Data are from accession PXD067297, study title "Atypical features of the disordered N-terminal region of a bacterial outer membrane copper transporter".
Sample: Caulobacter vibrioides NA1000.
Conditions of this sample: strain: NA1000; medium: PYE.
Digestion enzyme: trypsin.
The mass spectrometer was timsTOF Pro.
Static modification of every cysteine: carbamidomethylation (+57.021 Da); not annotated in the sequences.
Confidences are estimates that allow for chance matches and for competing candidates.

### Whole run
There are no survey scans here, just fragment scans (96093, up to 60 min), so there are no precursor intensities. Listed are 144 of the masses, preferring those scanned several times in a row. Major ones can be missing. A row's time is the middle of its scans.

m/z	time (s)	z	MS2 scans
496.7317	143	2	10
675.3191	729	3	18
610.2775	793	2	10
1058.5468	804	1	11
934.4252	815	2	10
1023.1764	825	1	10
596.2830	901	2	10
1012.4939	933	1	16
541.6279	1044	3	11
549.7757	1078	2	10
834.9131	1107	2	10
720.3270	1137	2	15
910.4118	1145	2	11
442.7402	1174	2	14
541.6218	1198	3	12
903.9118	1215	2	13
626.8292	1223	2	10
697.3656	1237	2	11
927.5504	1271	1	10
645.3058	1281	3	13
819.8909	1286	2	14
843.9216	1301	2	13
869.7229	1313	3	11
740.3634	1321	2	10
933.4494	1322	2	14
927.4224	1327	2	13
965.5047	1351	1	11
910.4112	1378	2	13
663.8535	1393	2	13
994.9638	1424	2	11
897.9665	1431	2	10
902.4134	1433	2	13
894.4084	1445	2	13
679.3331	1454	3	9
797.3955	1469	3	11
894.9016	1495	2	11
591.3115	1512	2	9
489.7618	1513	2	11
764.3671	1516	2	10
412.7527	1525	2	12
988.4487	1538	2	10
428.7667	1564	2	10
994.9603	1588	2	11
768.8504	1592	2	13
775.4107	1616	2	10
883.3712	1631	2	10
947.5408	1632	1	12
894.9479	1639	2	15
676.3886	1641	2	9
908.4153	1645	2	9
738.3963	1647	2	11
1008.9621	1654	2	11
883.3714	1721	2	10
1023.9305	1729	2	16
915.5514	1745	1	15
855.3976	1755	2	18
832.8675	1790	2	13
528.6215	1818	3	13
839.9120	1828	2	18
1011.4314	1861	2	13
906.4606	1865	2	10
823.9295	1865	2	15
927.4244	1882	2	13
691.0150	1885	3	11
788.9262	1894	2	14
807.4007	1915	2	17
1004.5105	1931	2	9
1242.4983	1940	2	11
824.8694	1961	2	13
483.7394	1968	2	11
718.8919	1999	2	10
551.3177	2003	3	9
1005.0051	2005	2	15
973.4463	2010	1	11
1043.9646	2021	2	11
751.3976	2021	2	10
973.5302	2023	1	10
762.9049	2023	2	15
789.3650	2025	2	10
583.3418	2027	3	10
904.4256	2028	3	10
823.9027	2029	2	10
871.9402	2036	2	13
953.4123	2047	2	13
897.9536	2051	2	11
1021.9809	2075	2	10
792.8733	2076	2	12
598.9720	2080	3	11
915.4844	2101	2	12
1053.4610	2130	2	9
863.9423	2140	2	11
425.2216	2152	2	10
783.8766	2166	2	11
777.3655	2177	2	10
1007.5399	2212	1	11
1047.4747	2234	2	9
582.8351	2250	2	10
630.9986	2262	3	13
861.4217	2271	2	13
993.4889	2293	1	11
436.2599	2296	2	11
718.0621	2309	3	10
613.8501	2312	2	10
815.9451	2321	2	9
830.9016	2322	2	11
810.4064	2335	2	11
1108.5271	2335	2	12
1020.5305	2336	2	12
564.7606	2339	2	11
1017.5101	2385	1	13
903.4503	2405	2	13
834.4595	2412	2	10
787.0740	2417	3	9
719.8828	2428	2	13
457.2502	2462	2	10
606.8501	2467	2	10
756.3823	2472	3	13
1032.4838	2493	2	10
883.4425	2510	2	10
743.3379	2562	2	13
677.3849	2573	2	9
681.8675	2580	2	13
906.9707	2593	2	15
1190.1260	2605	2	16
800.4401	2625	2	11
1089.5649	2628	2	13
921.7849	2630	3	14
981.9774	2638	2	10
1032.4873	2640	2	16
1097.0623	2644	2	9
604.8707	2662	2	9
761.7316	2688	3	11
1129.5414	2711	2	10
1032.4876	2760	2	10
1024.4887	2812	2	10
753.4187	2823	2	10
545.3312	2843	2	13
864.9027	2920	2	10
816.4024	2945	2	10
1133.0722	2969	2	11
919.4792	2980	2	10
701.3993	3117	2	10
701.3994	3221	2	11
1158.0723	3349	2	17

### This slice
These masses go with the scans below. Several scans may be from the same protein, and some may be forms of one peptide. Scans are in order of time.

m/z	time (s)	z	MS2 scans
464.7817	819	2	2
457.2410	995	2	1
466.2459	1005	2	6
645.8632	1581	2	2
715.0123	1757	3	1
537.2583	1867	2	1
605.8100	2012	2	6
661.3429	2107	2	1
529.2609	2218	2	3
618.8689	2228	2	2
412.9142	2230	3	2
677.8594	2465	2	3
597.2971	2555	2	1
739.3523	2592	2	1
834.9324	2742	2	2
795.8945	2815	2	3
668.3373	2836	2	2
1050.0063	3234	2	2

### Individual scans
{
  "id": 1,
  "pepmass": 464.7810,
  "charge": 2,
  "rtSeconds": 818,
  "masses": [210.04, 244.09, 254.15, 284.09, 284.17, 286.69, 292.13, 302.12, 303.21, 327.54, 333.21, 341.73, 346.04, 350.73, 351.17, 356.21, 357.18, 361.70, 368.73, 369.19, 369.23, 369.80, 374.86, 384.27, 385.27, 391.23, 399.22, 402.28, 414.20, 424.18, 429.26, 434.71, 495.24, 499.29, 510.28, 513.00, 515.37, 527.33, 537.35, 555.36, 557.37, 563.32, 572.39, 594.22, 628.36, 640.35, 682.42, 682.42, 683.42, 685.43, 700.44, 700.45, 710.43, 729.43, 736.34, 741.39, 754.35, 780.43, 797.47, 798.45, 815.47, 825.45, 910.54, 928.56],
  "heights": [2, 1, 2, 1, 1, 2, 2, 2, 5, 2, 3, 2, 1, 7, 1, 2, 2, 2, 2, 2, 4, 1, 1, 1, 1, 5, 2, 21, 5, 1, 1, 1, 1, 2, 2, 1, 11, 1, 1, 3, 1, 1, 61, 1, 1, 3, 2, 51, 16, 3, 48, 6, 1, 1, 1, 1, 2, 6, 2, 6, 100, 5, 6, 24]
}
Marked peaks:
815.47 y(7)+
572.39 y(5)+
928.56 precursor+
402.28 y(3)+
683.42 y(6)-NH3+
515.37 y(4)+
350.73 y(6)++
798.45 y(7)-NH3+
700.45 y(6)+
303.21 y(2)+
414.20 b(4)+
555.36 y(5)-NH3+
797.47 y(7)-H2O+
357.18 b(3)+
286.69 y(5)++
384.27 y(3)-H2O+
244.09 DQ internal
Call: IDQGIVKR [secure, 99%]

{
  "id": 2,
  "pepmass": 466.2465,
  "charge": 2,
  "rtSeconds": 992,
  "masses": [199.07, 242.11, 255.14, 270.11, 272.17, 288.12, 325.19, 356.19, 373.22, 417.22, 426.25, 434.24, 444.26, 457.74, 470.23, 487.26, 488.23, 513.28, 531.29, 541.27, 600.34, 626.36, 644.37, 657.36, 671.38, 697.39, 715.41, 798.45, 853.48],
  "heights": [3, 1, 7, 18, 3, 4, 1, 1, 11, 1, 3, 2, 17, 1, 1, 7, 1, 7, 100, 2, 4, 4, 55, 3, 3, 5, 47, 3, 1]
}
Marked peaks:
531.29 y(5)+
644.37 y(6)+
715.41 y(7)+
270.11 b(3)-H2O+
444.26 y(4)+
373.22 y(3)+
255.14 y(2)-NH3+
513.28 y(5)-H2O+
697.39 y(7)-H2O+
288.12 b(3)+
626.36 y(6)-H2O+
272.17 y(2)+
426.25 y(4)-H2O+
199.07 b(2)-H2O+
798.45 y(8)-H2O+
541.27 b(6)-H2O+
356.19 y(3)-NH3+
488.23 b(5)+
470.23 b(5)-H2O+
Call: DTALSATPR [secure, 99%]

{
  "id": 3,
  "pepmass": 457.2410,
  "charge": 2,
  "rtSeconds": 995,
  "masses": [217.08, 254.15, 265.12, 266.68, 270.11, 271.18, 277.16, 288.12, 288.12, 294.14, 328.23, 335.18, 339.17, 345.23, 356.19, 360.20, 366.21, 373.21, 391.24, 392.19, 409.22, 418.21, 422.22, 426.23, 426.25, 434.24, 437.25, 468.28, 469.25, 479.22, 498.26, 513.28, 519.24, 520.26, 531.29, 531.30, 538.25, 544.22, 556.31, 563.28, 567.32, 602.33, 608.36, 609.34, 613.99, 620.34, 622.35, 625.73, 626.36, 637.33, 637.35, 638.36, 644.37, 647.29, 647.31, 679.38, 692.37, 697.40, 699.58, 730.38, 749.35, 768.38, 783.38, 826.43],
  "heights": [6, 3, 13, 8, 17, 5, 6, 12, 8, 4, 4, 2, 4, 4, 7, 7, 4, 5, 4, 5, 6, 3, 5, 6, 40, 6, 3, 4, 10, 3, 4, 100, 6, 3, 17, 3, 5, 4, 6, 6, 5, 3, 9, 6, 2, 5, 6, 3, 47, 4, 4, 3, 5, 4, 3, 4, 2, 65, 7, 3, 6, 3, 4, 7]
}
Marked peaks: none
Call: no confident match

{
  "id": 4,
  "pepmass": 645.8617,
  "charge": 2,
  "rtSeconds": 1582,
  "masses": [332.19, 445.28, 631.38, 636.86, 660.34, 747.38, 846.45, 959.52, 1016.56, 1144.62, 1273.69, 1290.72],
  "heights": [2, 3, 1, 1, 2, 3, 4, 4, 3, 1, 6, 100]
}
Marked peaks:
1290.72 precursor+
959.52 b(8)+
846.45 b(7)+
1016.56 b(9)+
747.38 b(6)+
445.28 y(4)+
332.19 y(3)+
660.34 b(5)+
636.86 precursor-H2O++
631.38 y(6)+
1144.62 b(10)+
Call: REVFQSVIGQK [secure, 99%]

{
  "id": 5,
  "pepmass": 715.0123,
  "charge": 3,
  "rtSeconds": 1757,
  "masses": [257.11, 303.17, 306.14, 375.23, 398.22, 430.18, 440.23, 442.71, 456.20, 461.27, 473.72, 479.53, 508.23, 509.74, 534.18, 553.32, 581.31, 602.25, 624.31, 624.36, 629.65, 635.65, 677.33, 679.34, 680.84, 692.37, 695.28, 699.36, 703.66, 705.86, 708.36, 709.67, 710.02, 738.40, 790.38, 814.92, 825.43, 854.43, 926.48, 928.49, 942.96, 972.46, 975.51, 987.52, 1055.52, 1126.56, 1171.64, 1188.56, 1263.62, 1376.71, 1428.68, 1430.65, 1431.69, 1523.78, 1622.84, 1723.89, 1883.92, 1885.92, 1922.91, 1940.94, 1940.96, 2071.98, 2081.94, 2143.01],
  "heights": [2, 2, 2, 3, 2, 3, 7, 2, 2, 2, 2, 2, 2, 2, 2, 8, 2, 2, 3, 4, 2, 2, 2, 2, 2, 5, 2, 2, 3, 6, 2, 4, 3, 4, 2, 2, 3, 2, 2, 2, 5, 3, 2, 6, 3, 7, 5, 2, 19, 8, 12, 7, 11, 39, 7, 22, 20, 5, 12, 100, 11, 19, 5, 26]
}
Marked peaks:
1940.94 y(18)+
1523.78 y(14)+
2143.01 precursor+
1723.89 y(16)+
1883.92 y(17)+
2071.98 y(19)+
1263.62 y(12)+
1922.91 y(18)-H2O+
553.32 y(5)+
1376.71 y(13)+
1126.56 y(11)+
440.23 y(4)+
1622.84 y(15)+
624.36 y(6)+
738.40 y(7)+
825.43 y(8)+
1055.52 y(10)+
303.17 y(3)+
398.22 FIH internal
926.48 y(9)+
602.25 b(6)-H2O+
Call: AMGCTVFIHAETSNAIHGAR [secure, 99%]

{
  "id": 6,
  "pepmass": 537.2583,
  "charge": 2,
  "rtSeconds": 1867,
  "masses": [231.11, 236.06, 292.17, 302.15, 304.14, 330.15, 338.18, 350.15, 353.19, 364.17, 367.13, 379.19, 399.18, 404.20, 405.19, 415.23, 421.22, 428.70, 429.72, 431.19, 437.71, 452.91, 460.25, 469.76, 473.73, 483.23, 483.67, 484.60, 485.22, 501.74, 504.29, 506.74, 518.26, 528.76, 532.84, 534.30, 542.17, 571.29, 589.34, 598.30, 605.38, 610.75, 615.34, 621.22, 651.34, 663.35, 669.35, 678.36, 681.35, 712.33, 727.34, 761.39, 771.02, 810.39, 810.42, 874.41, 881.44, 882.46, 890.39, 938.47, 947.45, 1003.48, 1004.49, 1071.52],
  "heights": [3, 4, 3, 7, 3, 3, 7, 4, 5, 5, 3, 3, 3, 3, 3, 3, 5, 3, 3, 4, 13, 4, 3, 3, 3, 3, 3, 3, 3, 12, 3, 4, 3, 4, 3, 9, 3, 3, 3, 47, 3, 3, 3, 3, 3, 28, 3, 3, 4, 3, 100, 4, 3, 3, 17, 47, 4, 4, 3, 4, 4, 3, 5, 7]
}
Marked peaks:
727.34 y(5)+
874.41 y(6)+
598.30 y(4)+
437.71 y(6)++
501.74 y(8)++
534.30 y(4)-CH4SO+
338.18 y(2)+
421.22 y(3)-CH4SO+
881.44 y(7)-CH4SO+
938.47 y(8)-CH4SO+
428.70 y(6)-H2O++
485.22 y(3)+
571.29 b(6)-H2O+
Call: AGAFELM[Oxidation]YR [secure, 99%]

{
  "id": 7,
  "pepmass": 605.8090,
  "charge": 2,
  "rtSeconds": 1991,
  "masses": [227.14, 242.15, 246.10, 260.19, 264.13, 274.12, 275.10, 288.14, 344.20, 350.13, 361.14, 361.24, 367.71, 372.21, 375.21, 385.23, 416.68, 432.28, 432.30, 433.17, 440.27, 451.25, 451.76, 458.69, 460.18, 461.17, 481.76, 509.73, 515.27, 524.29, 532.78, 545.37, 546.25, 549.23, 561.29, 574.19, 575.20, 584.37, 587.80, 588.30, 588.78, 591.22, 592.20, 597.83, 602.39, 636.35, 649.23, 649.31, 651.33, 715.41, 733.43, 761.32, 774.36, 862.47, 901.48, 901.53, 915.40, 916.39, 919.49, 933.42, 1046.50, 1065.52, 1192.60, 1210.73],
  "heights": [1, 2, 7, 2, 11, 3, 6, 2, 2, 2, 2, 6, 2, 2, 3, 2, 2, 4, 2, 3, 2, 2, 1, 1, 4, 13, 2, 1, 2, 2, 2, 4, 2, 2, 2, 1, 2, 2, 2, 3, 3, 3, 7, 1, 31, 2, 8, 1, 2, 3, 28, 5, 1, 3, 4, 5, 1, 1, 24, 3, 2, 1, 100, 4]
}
Marked peaks:
602.39 y(6)+
733.43 y(7)+
919.49 y(9)+
461.17 b(4)-NH3+
264.13 a(2)+
649.23 b(6)-NH3+
592.20 b(5)-NH3+
361.24 y(3)+
275.10 b(2)-NH3+
432.28 y(4)+
460.18 b(4)-H2O+
901.48 y(9)-H2O+
545.37 y(5)+
591.22 b(5)-H2O+
862.47 y(8)+
715.41 y(7)-H2O+
274.12 b(2)-H2O+
933.42 b(9)-H2O+
1046.50 b(10)-H2O+
350.13 YGE internal
242.15 GLA internal
451.25 y(9)-H2O++
260.19 y(2)+
532.78 y(10)-H2O++
584.37 y(6)-H2O+
1065.52 y(10)-NH3+
Call: QYGEMGLATLK [secure, 99%]

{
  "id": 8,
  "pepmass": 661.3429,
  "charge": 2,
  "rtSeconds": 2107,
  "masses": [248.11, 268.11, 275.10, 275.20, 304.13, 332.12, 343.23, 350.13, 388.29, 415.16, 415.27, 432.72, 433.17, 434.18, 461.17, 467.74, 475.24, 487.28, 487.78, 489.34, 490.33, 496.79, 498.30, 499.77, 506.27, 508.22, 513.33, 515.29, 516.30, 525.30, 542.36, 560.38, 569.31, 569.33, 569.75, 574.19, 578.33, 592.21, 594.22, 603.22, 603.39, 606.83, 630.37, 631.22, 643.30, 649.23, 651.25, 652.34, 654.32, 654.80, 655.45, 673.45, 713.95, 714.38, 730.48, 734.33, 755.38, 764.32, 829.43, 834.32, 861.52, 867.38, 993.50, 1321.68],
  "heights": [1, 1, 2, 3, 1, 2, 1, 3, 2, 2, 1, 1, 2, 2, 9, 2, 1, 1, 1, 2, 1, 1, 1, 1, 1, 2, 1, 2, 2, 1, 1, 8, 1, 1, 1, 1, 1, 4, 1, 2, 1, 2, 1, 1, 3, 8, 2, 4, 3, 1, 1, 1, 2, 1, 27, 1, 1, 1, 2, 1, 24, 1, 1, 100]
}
Marked peaks:
1321.68 precursor+
730.48 y(7)+
861.52 y(8)+
461.17 b(4)+
560.38 y(5)+
649.23 b(6)+
652.34 precursor-H2O++
592.21 b(5)+
350.13 YGE internal
275.20 y(2)+
275.10 b(2)+
433.17 a(4)+
332.12 b(3)+
489.34 y(4)+
515.29 y(10)-H2O++
388.29 y(3)+
574.19 b(5)-H2O+
542.36 y(5)-H2O+
631.22 b(6)-H2O+
343.23 TLK internal
673.45 y(6)+
304.13 a(3)+
655.45 y(6)-H2O+
Call: [Gln->pyro-Glu]-QYGEMGLATLKK [secure, 99%]

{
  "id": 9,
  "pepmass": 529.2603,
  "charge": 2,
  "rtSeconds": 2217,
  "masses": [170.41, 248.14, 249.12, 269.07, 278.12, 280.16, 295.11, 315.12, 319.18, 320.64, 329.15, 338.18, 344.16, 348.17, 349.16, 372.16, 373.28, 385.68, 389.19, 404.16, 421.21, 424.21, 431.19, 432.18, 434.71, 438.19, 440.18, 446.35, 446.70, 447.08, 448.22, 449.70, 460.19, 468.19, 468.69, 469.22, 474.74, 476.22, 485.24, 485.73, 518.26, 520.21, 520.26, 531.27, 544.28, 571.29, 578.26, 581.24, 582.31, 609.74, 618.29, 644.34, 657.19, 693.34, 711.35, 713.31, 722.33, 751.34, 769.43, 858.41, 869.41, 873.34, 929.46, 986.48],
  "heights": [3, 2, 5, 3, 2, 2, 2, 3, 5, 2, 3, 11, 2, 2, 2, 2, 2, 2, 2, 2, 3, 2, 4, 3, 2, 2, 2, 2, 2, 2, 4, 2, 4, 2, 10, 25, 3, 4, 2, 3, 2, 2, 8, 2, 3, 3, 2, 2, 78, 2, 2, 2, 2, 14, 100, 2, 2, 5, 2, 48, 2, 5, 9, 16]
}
Relative to scan 6, this peptide measures about 16.00 Da lighter. The peaks in common include that scan's y(2)+. Shifted by that mass: scan 6's y(3)+ to 469.22, y(4)+ to 582.31, y(5)+ to 711.35, y(6)+ to 858.41.
Marked peaks:
711.35 y(5)+
582.31 y(4)+
858.41 y(6)+
469.22 y(3)+
986.48 y(8)+
693.34 y(5)-H2O+
338.18 y(2)+
929.46 y(7)+
520.26 precursor-H2O++
476.22 b(5)+
448.22 a(5)+
421.21 y(6)-NH3++
571.29 b(6)-H2O+
485.24 y(8)-NH3++
295.11 MY internal
Call: AGAFELMYR [secure, 99%]

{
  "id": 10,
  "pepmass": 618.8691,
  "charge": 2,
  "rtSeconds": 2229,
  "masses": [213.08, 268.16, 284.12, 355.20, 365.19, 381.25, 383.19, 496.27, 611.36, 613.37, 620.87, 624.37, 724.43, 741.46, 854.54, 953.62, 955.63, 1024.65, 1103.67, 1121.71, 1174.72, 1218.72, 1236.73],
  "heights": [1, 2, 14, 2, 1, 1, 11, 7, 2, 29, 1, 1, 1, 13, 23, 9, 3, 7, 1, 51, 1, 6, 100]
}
Marked peaks:
1236.73 precursor+
1121.71 y(10)+
613.37 y(5)+
854.54 y(7)+
284.12 b(3)+
741.46 y(6)+
383.19 b(4)+
953.62 y(8)+
1024.65 y(9)+
496.27 b(5)+
268.16 PAV internal
381.25 PAVL internal
624.37 b(6)+
724.43 y(6)-NH3+
365.19 b(4)-H2O+
Call: DPAVLKPLLDR [secure, 99%]

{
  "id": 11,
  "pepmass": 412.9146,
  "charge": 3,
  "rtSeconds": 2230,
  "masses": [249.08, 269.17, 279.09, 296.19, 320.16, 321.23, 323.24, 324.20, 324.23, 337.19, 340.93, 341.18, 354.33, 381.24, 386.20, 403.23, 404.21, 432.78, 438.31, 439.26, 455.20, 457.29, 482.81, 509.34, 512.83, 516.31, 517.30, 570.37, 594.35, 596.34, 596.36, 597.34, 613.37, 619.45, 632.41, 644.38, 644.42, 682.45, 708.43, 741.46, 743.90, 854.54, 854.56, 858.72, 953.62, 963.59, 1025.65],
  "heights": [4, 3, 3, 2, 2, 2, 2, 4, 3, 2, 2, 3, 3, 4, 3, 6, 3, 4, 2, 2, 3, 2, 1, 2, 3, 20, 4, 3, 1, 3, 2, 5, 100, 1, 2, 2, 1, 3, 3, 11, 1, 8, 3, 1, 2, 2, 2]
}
Same neutral mass as scan 10, at another charge and at about the same time. The peaks in common include scan 10's y(5)+, y(6)+, y(7)+ and y(8)+.
Marked peaks:
613.37 y(5)+
516.31 y(4)+
741.46 y(6)+
854.54 y(7)+
403.23 y(3)+
512.83 y(9)++
324.23 PLL internal
386.20 y(3)-NH3+
596.34 y(5)-NH3+
438.31 VLKP internal
509.34 PAVLK internal
953.62 y(8)+
Call: DPAVLKPLLDR [secure, 99%]

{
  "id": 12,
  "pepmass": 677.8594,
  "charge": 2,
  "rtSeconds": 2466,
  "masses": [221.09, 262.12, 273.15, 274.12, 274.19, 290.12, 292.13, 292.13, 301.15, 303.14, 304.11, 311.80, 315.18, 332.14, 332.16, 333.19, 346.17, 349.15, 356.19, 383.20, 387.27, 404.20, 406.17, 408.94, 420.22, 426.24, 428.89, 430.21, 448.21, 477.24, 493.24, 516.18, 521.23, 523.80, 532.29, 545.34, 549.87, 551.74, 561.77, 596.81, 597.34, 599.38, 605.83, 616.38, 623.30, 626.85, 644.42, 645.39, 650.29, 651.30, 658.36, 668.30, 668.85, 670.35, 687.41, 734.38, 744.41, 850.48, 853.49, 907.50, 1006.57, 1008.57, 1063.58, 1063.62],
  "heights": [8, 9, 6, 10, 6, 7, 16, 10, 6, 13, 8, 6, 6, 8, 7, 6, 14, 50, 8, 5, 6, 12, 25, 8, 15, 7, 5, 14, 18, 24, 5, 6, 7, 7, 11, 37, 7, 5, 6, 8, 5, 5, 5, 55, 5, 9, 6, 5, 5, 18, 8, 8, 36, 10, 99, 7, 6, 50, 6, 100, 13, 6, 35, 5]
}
Marked peaks:
907.50 y(9)+
687.41 y(7)+
616.38 y(6)+
850.48 y(8)+
349.15 b(4)+
545.34 y(5)+
668.85 precursor-H2O++
1063.58 y(11)+
448.21 b(5)+
292.13 b(3)+
420.22 a(5)+
430.21 b(5)-H2O+
1006.57 y(10)+
532.29 y(11)++
274.12 b(3)-H2O+
221.09 GY internal
668.30 b(7)+
274.19 y(2)+
301.15 AAAS internal
387.27 y(3)+
650.29 b(7)-H2O+
605.83 y(12)++
Call: SGFGVGYAAASLVR [probable, 90%]

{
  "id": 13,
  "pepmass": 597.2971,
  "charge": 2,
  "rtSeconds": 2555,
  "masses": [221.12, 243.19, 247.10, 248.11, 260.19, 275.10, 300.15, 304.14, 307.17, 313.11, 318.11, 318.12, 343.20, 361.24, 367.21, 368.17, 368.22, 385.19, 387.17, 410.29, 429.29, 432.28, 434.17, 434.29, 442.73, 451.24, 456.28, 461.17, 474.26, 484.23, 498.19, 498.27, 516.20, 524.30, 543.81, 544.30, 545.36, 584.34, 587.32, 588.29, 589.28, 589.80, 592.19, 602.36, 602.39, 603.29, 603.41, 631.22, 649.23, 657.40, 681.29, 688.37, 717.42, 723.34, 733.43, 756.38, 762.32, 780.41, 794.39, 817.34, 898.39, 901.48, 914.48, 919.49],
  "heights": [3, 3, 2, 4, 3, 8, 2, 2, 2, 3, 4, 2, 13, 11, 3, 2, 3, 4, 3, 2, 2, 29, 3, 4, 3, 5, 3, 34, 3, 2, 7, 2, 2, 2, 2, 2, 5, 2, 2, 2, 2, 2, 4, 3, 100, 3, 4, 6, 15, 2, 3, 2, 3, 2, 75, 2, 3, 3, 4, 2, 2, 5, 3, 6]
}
Compared with scan 7, this peptide measures about 17.02 Da lighter. Shared peaks include scan 7's y(2)+, y(3)+, y(4)+, y(5)+, y(6)+, y(7)+ and y(9)+.
Marked peaks:
602.39 y(6)+
733.43 y(7)+
461.17 b(4)+
432.28 y(4)+
649.23 b(6)+
361.24 y(3)+
275.10 b(2)+
631.22 b(6)-H2O+
919.49 y(9)+
545.36 y(5)+
451.24 y(9)-H2O++
901.48 y(9)-H2O+
318.11 GEM internal
367.21 y(7)++
260.19 y(2)+
762.32 b(7)+
247.10 a(2)+
588.29 precursor-H2O++
Call: [Gln->pyro-Glu]-QYGEMGLATLK [secure, 99%]

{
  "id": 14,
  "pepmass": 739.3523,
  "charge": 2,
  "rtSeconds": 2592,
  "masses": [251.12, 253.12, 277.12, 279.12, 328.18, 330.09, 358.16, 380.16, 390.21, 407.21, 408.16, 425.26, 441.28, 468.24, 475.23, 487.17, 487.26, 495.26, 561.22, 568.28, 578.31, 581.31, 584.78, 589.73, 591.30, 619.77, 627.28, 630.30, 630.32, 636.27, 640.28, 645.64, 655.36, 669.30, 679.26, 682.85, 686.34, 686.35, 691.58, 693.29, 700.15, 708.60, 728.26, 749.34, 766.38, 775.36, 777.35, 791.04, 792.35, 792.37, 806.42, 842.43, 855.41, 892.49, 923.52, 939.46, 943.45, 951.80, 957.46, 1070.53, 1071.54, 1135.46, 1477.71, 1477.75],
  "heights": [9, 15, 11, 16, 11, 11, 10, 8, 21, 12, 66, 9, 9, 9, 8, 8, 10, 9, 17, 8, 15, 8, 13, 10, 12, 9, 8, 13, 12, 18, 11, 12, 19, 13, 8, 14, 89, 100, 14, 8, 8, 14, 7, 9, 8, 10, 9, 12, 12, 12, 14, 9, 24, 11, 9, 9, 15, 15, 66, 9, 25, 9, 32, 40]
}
Marked peaks:
686.34 y(6)+
408.16 b(3)+
957.46 y(9)+
636.27 b(5)+
279.12 b(2)+
792.37 b(7)+
591.30 y(11)-H2O++
358.16 EID internal
1070.53 y(10)+
251.12 a(2)+
842.43 y(8)+
939.46 y(9)-H2O+
380.16 a(3)+
693.29 b(6)+
Call: MFEIDGVPDDIAR [secure, 99%]

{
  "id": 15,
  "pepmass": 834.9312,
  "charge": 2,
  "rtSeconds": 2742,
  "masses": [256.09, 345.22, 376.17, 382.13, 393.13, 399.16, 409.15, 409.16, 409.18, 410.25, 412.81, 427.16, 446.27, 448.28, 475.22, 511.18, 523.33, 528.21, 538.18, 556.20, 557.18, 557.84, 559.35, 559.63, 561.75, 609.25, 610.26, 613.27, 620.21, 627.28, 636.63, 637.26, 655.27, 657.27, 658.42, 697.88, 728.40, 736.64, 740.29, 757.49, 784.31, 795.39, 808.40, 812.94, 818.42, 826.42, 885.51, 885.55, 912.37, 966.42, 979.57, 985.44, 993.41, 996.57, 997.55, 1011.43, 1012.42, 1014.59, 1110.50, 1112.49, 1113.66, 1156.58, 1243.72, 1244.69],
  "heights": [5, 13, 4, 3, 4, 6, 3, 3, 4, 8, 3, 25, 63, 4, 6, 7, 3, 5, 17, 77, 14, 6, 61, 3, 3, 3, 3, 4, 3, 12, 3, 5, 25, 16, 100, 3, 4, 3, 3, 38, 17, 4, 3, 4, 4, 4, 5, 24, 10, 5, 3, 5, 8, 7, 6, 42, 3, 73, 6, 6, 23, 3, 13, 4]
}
Marked peaks: none
Call: none found

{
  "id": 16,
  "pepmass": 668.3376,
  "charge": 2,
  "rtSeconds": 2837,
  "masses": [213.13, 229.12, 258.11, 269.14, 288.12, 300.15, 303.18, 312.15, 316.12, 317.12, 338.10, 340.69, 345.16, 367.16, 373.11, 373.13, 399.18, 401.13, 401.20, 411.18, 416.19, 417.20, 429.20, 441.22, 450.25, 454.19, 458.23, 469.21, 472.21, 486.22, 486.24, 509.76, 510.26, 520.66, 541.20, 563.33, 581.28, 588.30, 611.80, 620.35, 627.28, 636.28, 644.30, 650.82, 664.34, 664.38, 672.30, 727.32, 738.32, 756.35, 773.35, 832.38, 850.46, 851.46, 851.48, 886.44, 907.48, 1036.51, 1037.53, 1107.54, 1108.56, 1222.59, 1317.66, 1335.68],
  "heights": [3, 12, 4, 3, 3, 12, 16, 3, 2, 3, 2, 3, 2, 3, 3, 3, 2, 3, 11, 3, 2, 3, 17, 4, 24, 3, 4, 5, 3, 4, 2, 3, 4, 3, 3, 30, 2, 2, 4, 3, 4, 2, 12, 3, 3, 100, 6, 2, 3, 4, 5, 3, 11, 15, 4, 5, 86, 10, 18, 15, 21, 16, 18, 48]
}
Marked peaks:
664.38 y(6)+
907.48 y(8)+
1335.68 precursor+
563.33 y(5)+
450.25 y(4)+
429.20 b(4)+
1222.59 y(11)+
303.18 y(3)+
1107.54 y(10)+
300.15 b(3)+
644.30 a(6)+
229.12 b(2)+
850.46 y(7)+
401.20 a(4)+
1036.51 y(9)+
672.30 b(6)+
886.44 b(8)+
773.35 b(7)+
486.22 b(5)+
258.11 AEG internal
458.23 a(5)+
611.80 y(11)++
373.13 DAEG internal
411.18 b(4)-H2O+
509.76 y(9)-H2O++
345.16 GWT internal
316.12 DAE internal
Call: LDAEGWTLFGAR [secure, 99%]

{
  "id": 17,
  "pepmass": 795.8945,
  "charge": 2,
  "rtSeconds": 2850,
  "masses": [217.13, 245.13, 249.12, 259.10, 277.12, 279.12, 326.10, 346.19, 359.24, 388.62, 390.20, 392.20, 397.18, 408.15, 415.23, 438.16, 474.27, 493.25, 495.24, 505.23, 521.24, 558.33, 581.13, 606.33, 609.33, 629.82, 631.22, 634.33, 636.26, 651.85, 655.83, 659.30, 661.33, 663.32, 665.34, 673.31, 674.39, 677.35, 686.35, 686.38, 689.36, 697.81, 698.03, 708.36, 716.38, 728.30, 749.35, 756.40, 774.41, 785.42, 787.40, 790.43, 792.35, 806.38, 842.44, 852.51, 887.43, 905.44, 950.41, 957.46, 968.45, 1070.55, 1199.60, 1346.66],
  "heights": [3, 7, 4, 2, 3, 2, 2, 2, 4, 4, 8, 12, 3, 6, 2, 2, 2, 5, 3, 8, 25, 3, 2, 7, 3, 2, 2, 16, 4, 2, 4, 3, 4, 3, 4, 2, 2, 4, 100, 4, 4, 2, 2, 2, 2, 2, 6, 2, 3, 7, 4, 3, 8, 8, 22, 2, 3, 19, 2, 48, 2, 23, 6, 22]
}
Compared with scan 14, the neutral mass is about 113.08 Da heavier. Shared peaks include scan 14's y(6)+, y(8)+, y(9)+ and y(10)+. Shifted by that mass: scan 14's b(2)+ to 392.20 (b(3)+ here), b(3)+ to 521.24 (b(4)+ here), b(5)+ to 749.35 (b(6)+ here), b(6)+ to 806.38 (b(7)+ here), b(7)+ to 905.44 (b(8)+ here).
Marked peaks:
686.35 y(6)+
957.46 y(9)+
521.24 b(4)+
1070.55 y(10)+
1346.66 y(12)+
842.44 y(8)+
905.44 b(8)+
634.33 b(5)+
392.20 b(3)+
390.20 FEI internal
505.23 FEID internal
806.38 b(7)+
606.33 a(5)+
785.42 y(7)+
245.13 b(2)+
1199.60 y(11)+
749.35 b(6)+
493.25 a(4)+
249.12 FE-CO internal
359.24 y(3)+
887.43 b(8)-H2O+
277.12 FE internal
279.12 MF internal
474.27 y(4)+
Call: IMFEIDGVPDDIAR [secure, 99%]

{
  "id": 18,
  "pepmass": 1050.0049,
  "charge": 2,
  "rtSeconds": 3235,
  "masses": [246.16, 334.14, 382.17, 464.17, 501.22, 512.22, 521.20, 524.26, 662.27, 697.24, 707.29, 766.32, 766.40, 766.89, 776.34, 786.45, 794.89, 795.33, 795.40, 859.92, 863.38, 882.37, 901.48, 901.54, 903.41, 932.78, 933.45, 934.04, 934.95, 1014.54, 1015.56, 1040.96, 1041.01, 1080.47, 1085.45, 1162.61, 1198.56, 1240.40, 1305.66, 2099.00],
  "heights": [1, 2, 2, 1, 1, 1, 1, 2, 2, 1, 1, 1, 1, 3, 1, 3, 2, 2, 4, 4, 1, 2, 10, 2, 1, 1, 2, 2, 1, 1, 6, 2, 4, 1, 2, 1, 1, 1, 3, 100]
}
Marked peaks:
2099.00 precursor+
901.48 y(9)+
1041.01 precursor-H2O++
786.45 y(8)+
1305.66 y(13)+
1085.45 b(10)+
794.89 y(16)++
766.40 y(15)++
1014.54 y(10)+
776.34 b(7)-H2O+
1198.56 b(11)+
Call: SFFEGPESGFIN[Deamidated]GALDAIAR [uncertain, 60%]; alternatively something unlisted [uncertain, 40%]

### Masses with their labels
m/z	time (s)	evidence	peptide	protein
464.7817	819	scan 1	IDQGIVKR	nusB
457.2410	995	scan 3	not assigned	-
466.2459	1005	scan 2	DTALSATPR	iolE
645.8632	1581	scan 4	REVFQSVIGQK	iolE
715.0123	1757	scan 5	AMGCTVFIHAETSNAIHGAR	iolE
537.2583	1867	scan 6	AGAFELM[Oxidation]YR	nusB
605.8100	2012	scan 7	QYGEMGLATLK	iolE
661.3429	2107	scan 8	[Gln->pyro-Glu]-QYGEMGLATLKK	iolE
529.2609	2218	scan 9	AGAFELMYR	nusB
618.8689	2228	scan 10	DPAVLKPLLDR	iolE
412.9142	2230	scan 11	DPAVLKPLLDR	iolE
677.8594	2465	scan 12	SGFGVGYAAASLVR	17 kDa surface antigen (A0A0H3C5P3)
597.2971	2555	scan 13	[Gln->pyro-Glu]-QYGEMGLATLK	iolE
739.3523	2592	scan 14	MFEIDGVPDDIAR	rplP
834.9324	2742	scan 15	not assigned	-
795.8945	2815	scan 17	IMFEIDGVPDDIAR	rplP
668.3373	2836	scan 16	LDAEGWTLFGAR	iolE
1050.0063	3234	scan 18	SFFEGPESGFIN[Deamidated]GALDAIAR (uncertain)	nusB, if the peptide is right

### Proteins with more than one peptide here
- Scans 1, 6 and 9: 2 peptides of Transcription antitermination protein NusB (nusB, B8H535). These scans cover residues 73-80 and 100-108 of its 149 residues. Scan 18 may belong here too.
- Scans 2, 4, 5, 7, 8, 10, 11, 13 and 16: 7 peptides of Myo-inositol catabolism protein IolE (iolE, A0A0H3C7Q5). These scans cover residues 50-60, 95-135, 214-224 and 278-289 of its 299 residues.
- Scans 14 and 17: 2 peptides of Large ribosomal subunit protein uL16 (rplP, B8H4E1). These scans cover residues 102-115 of its 143 residues.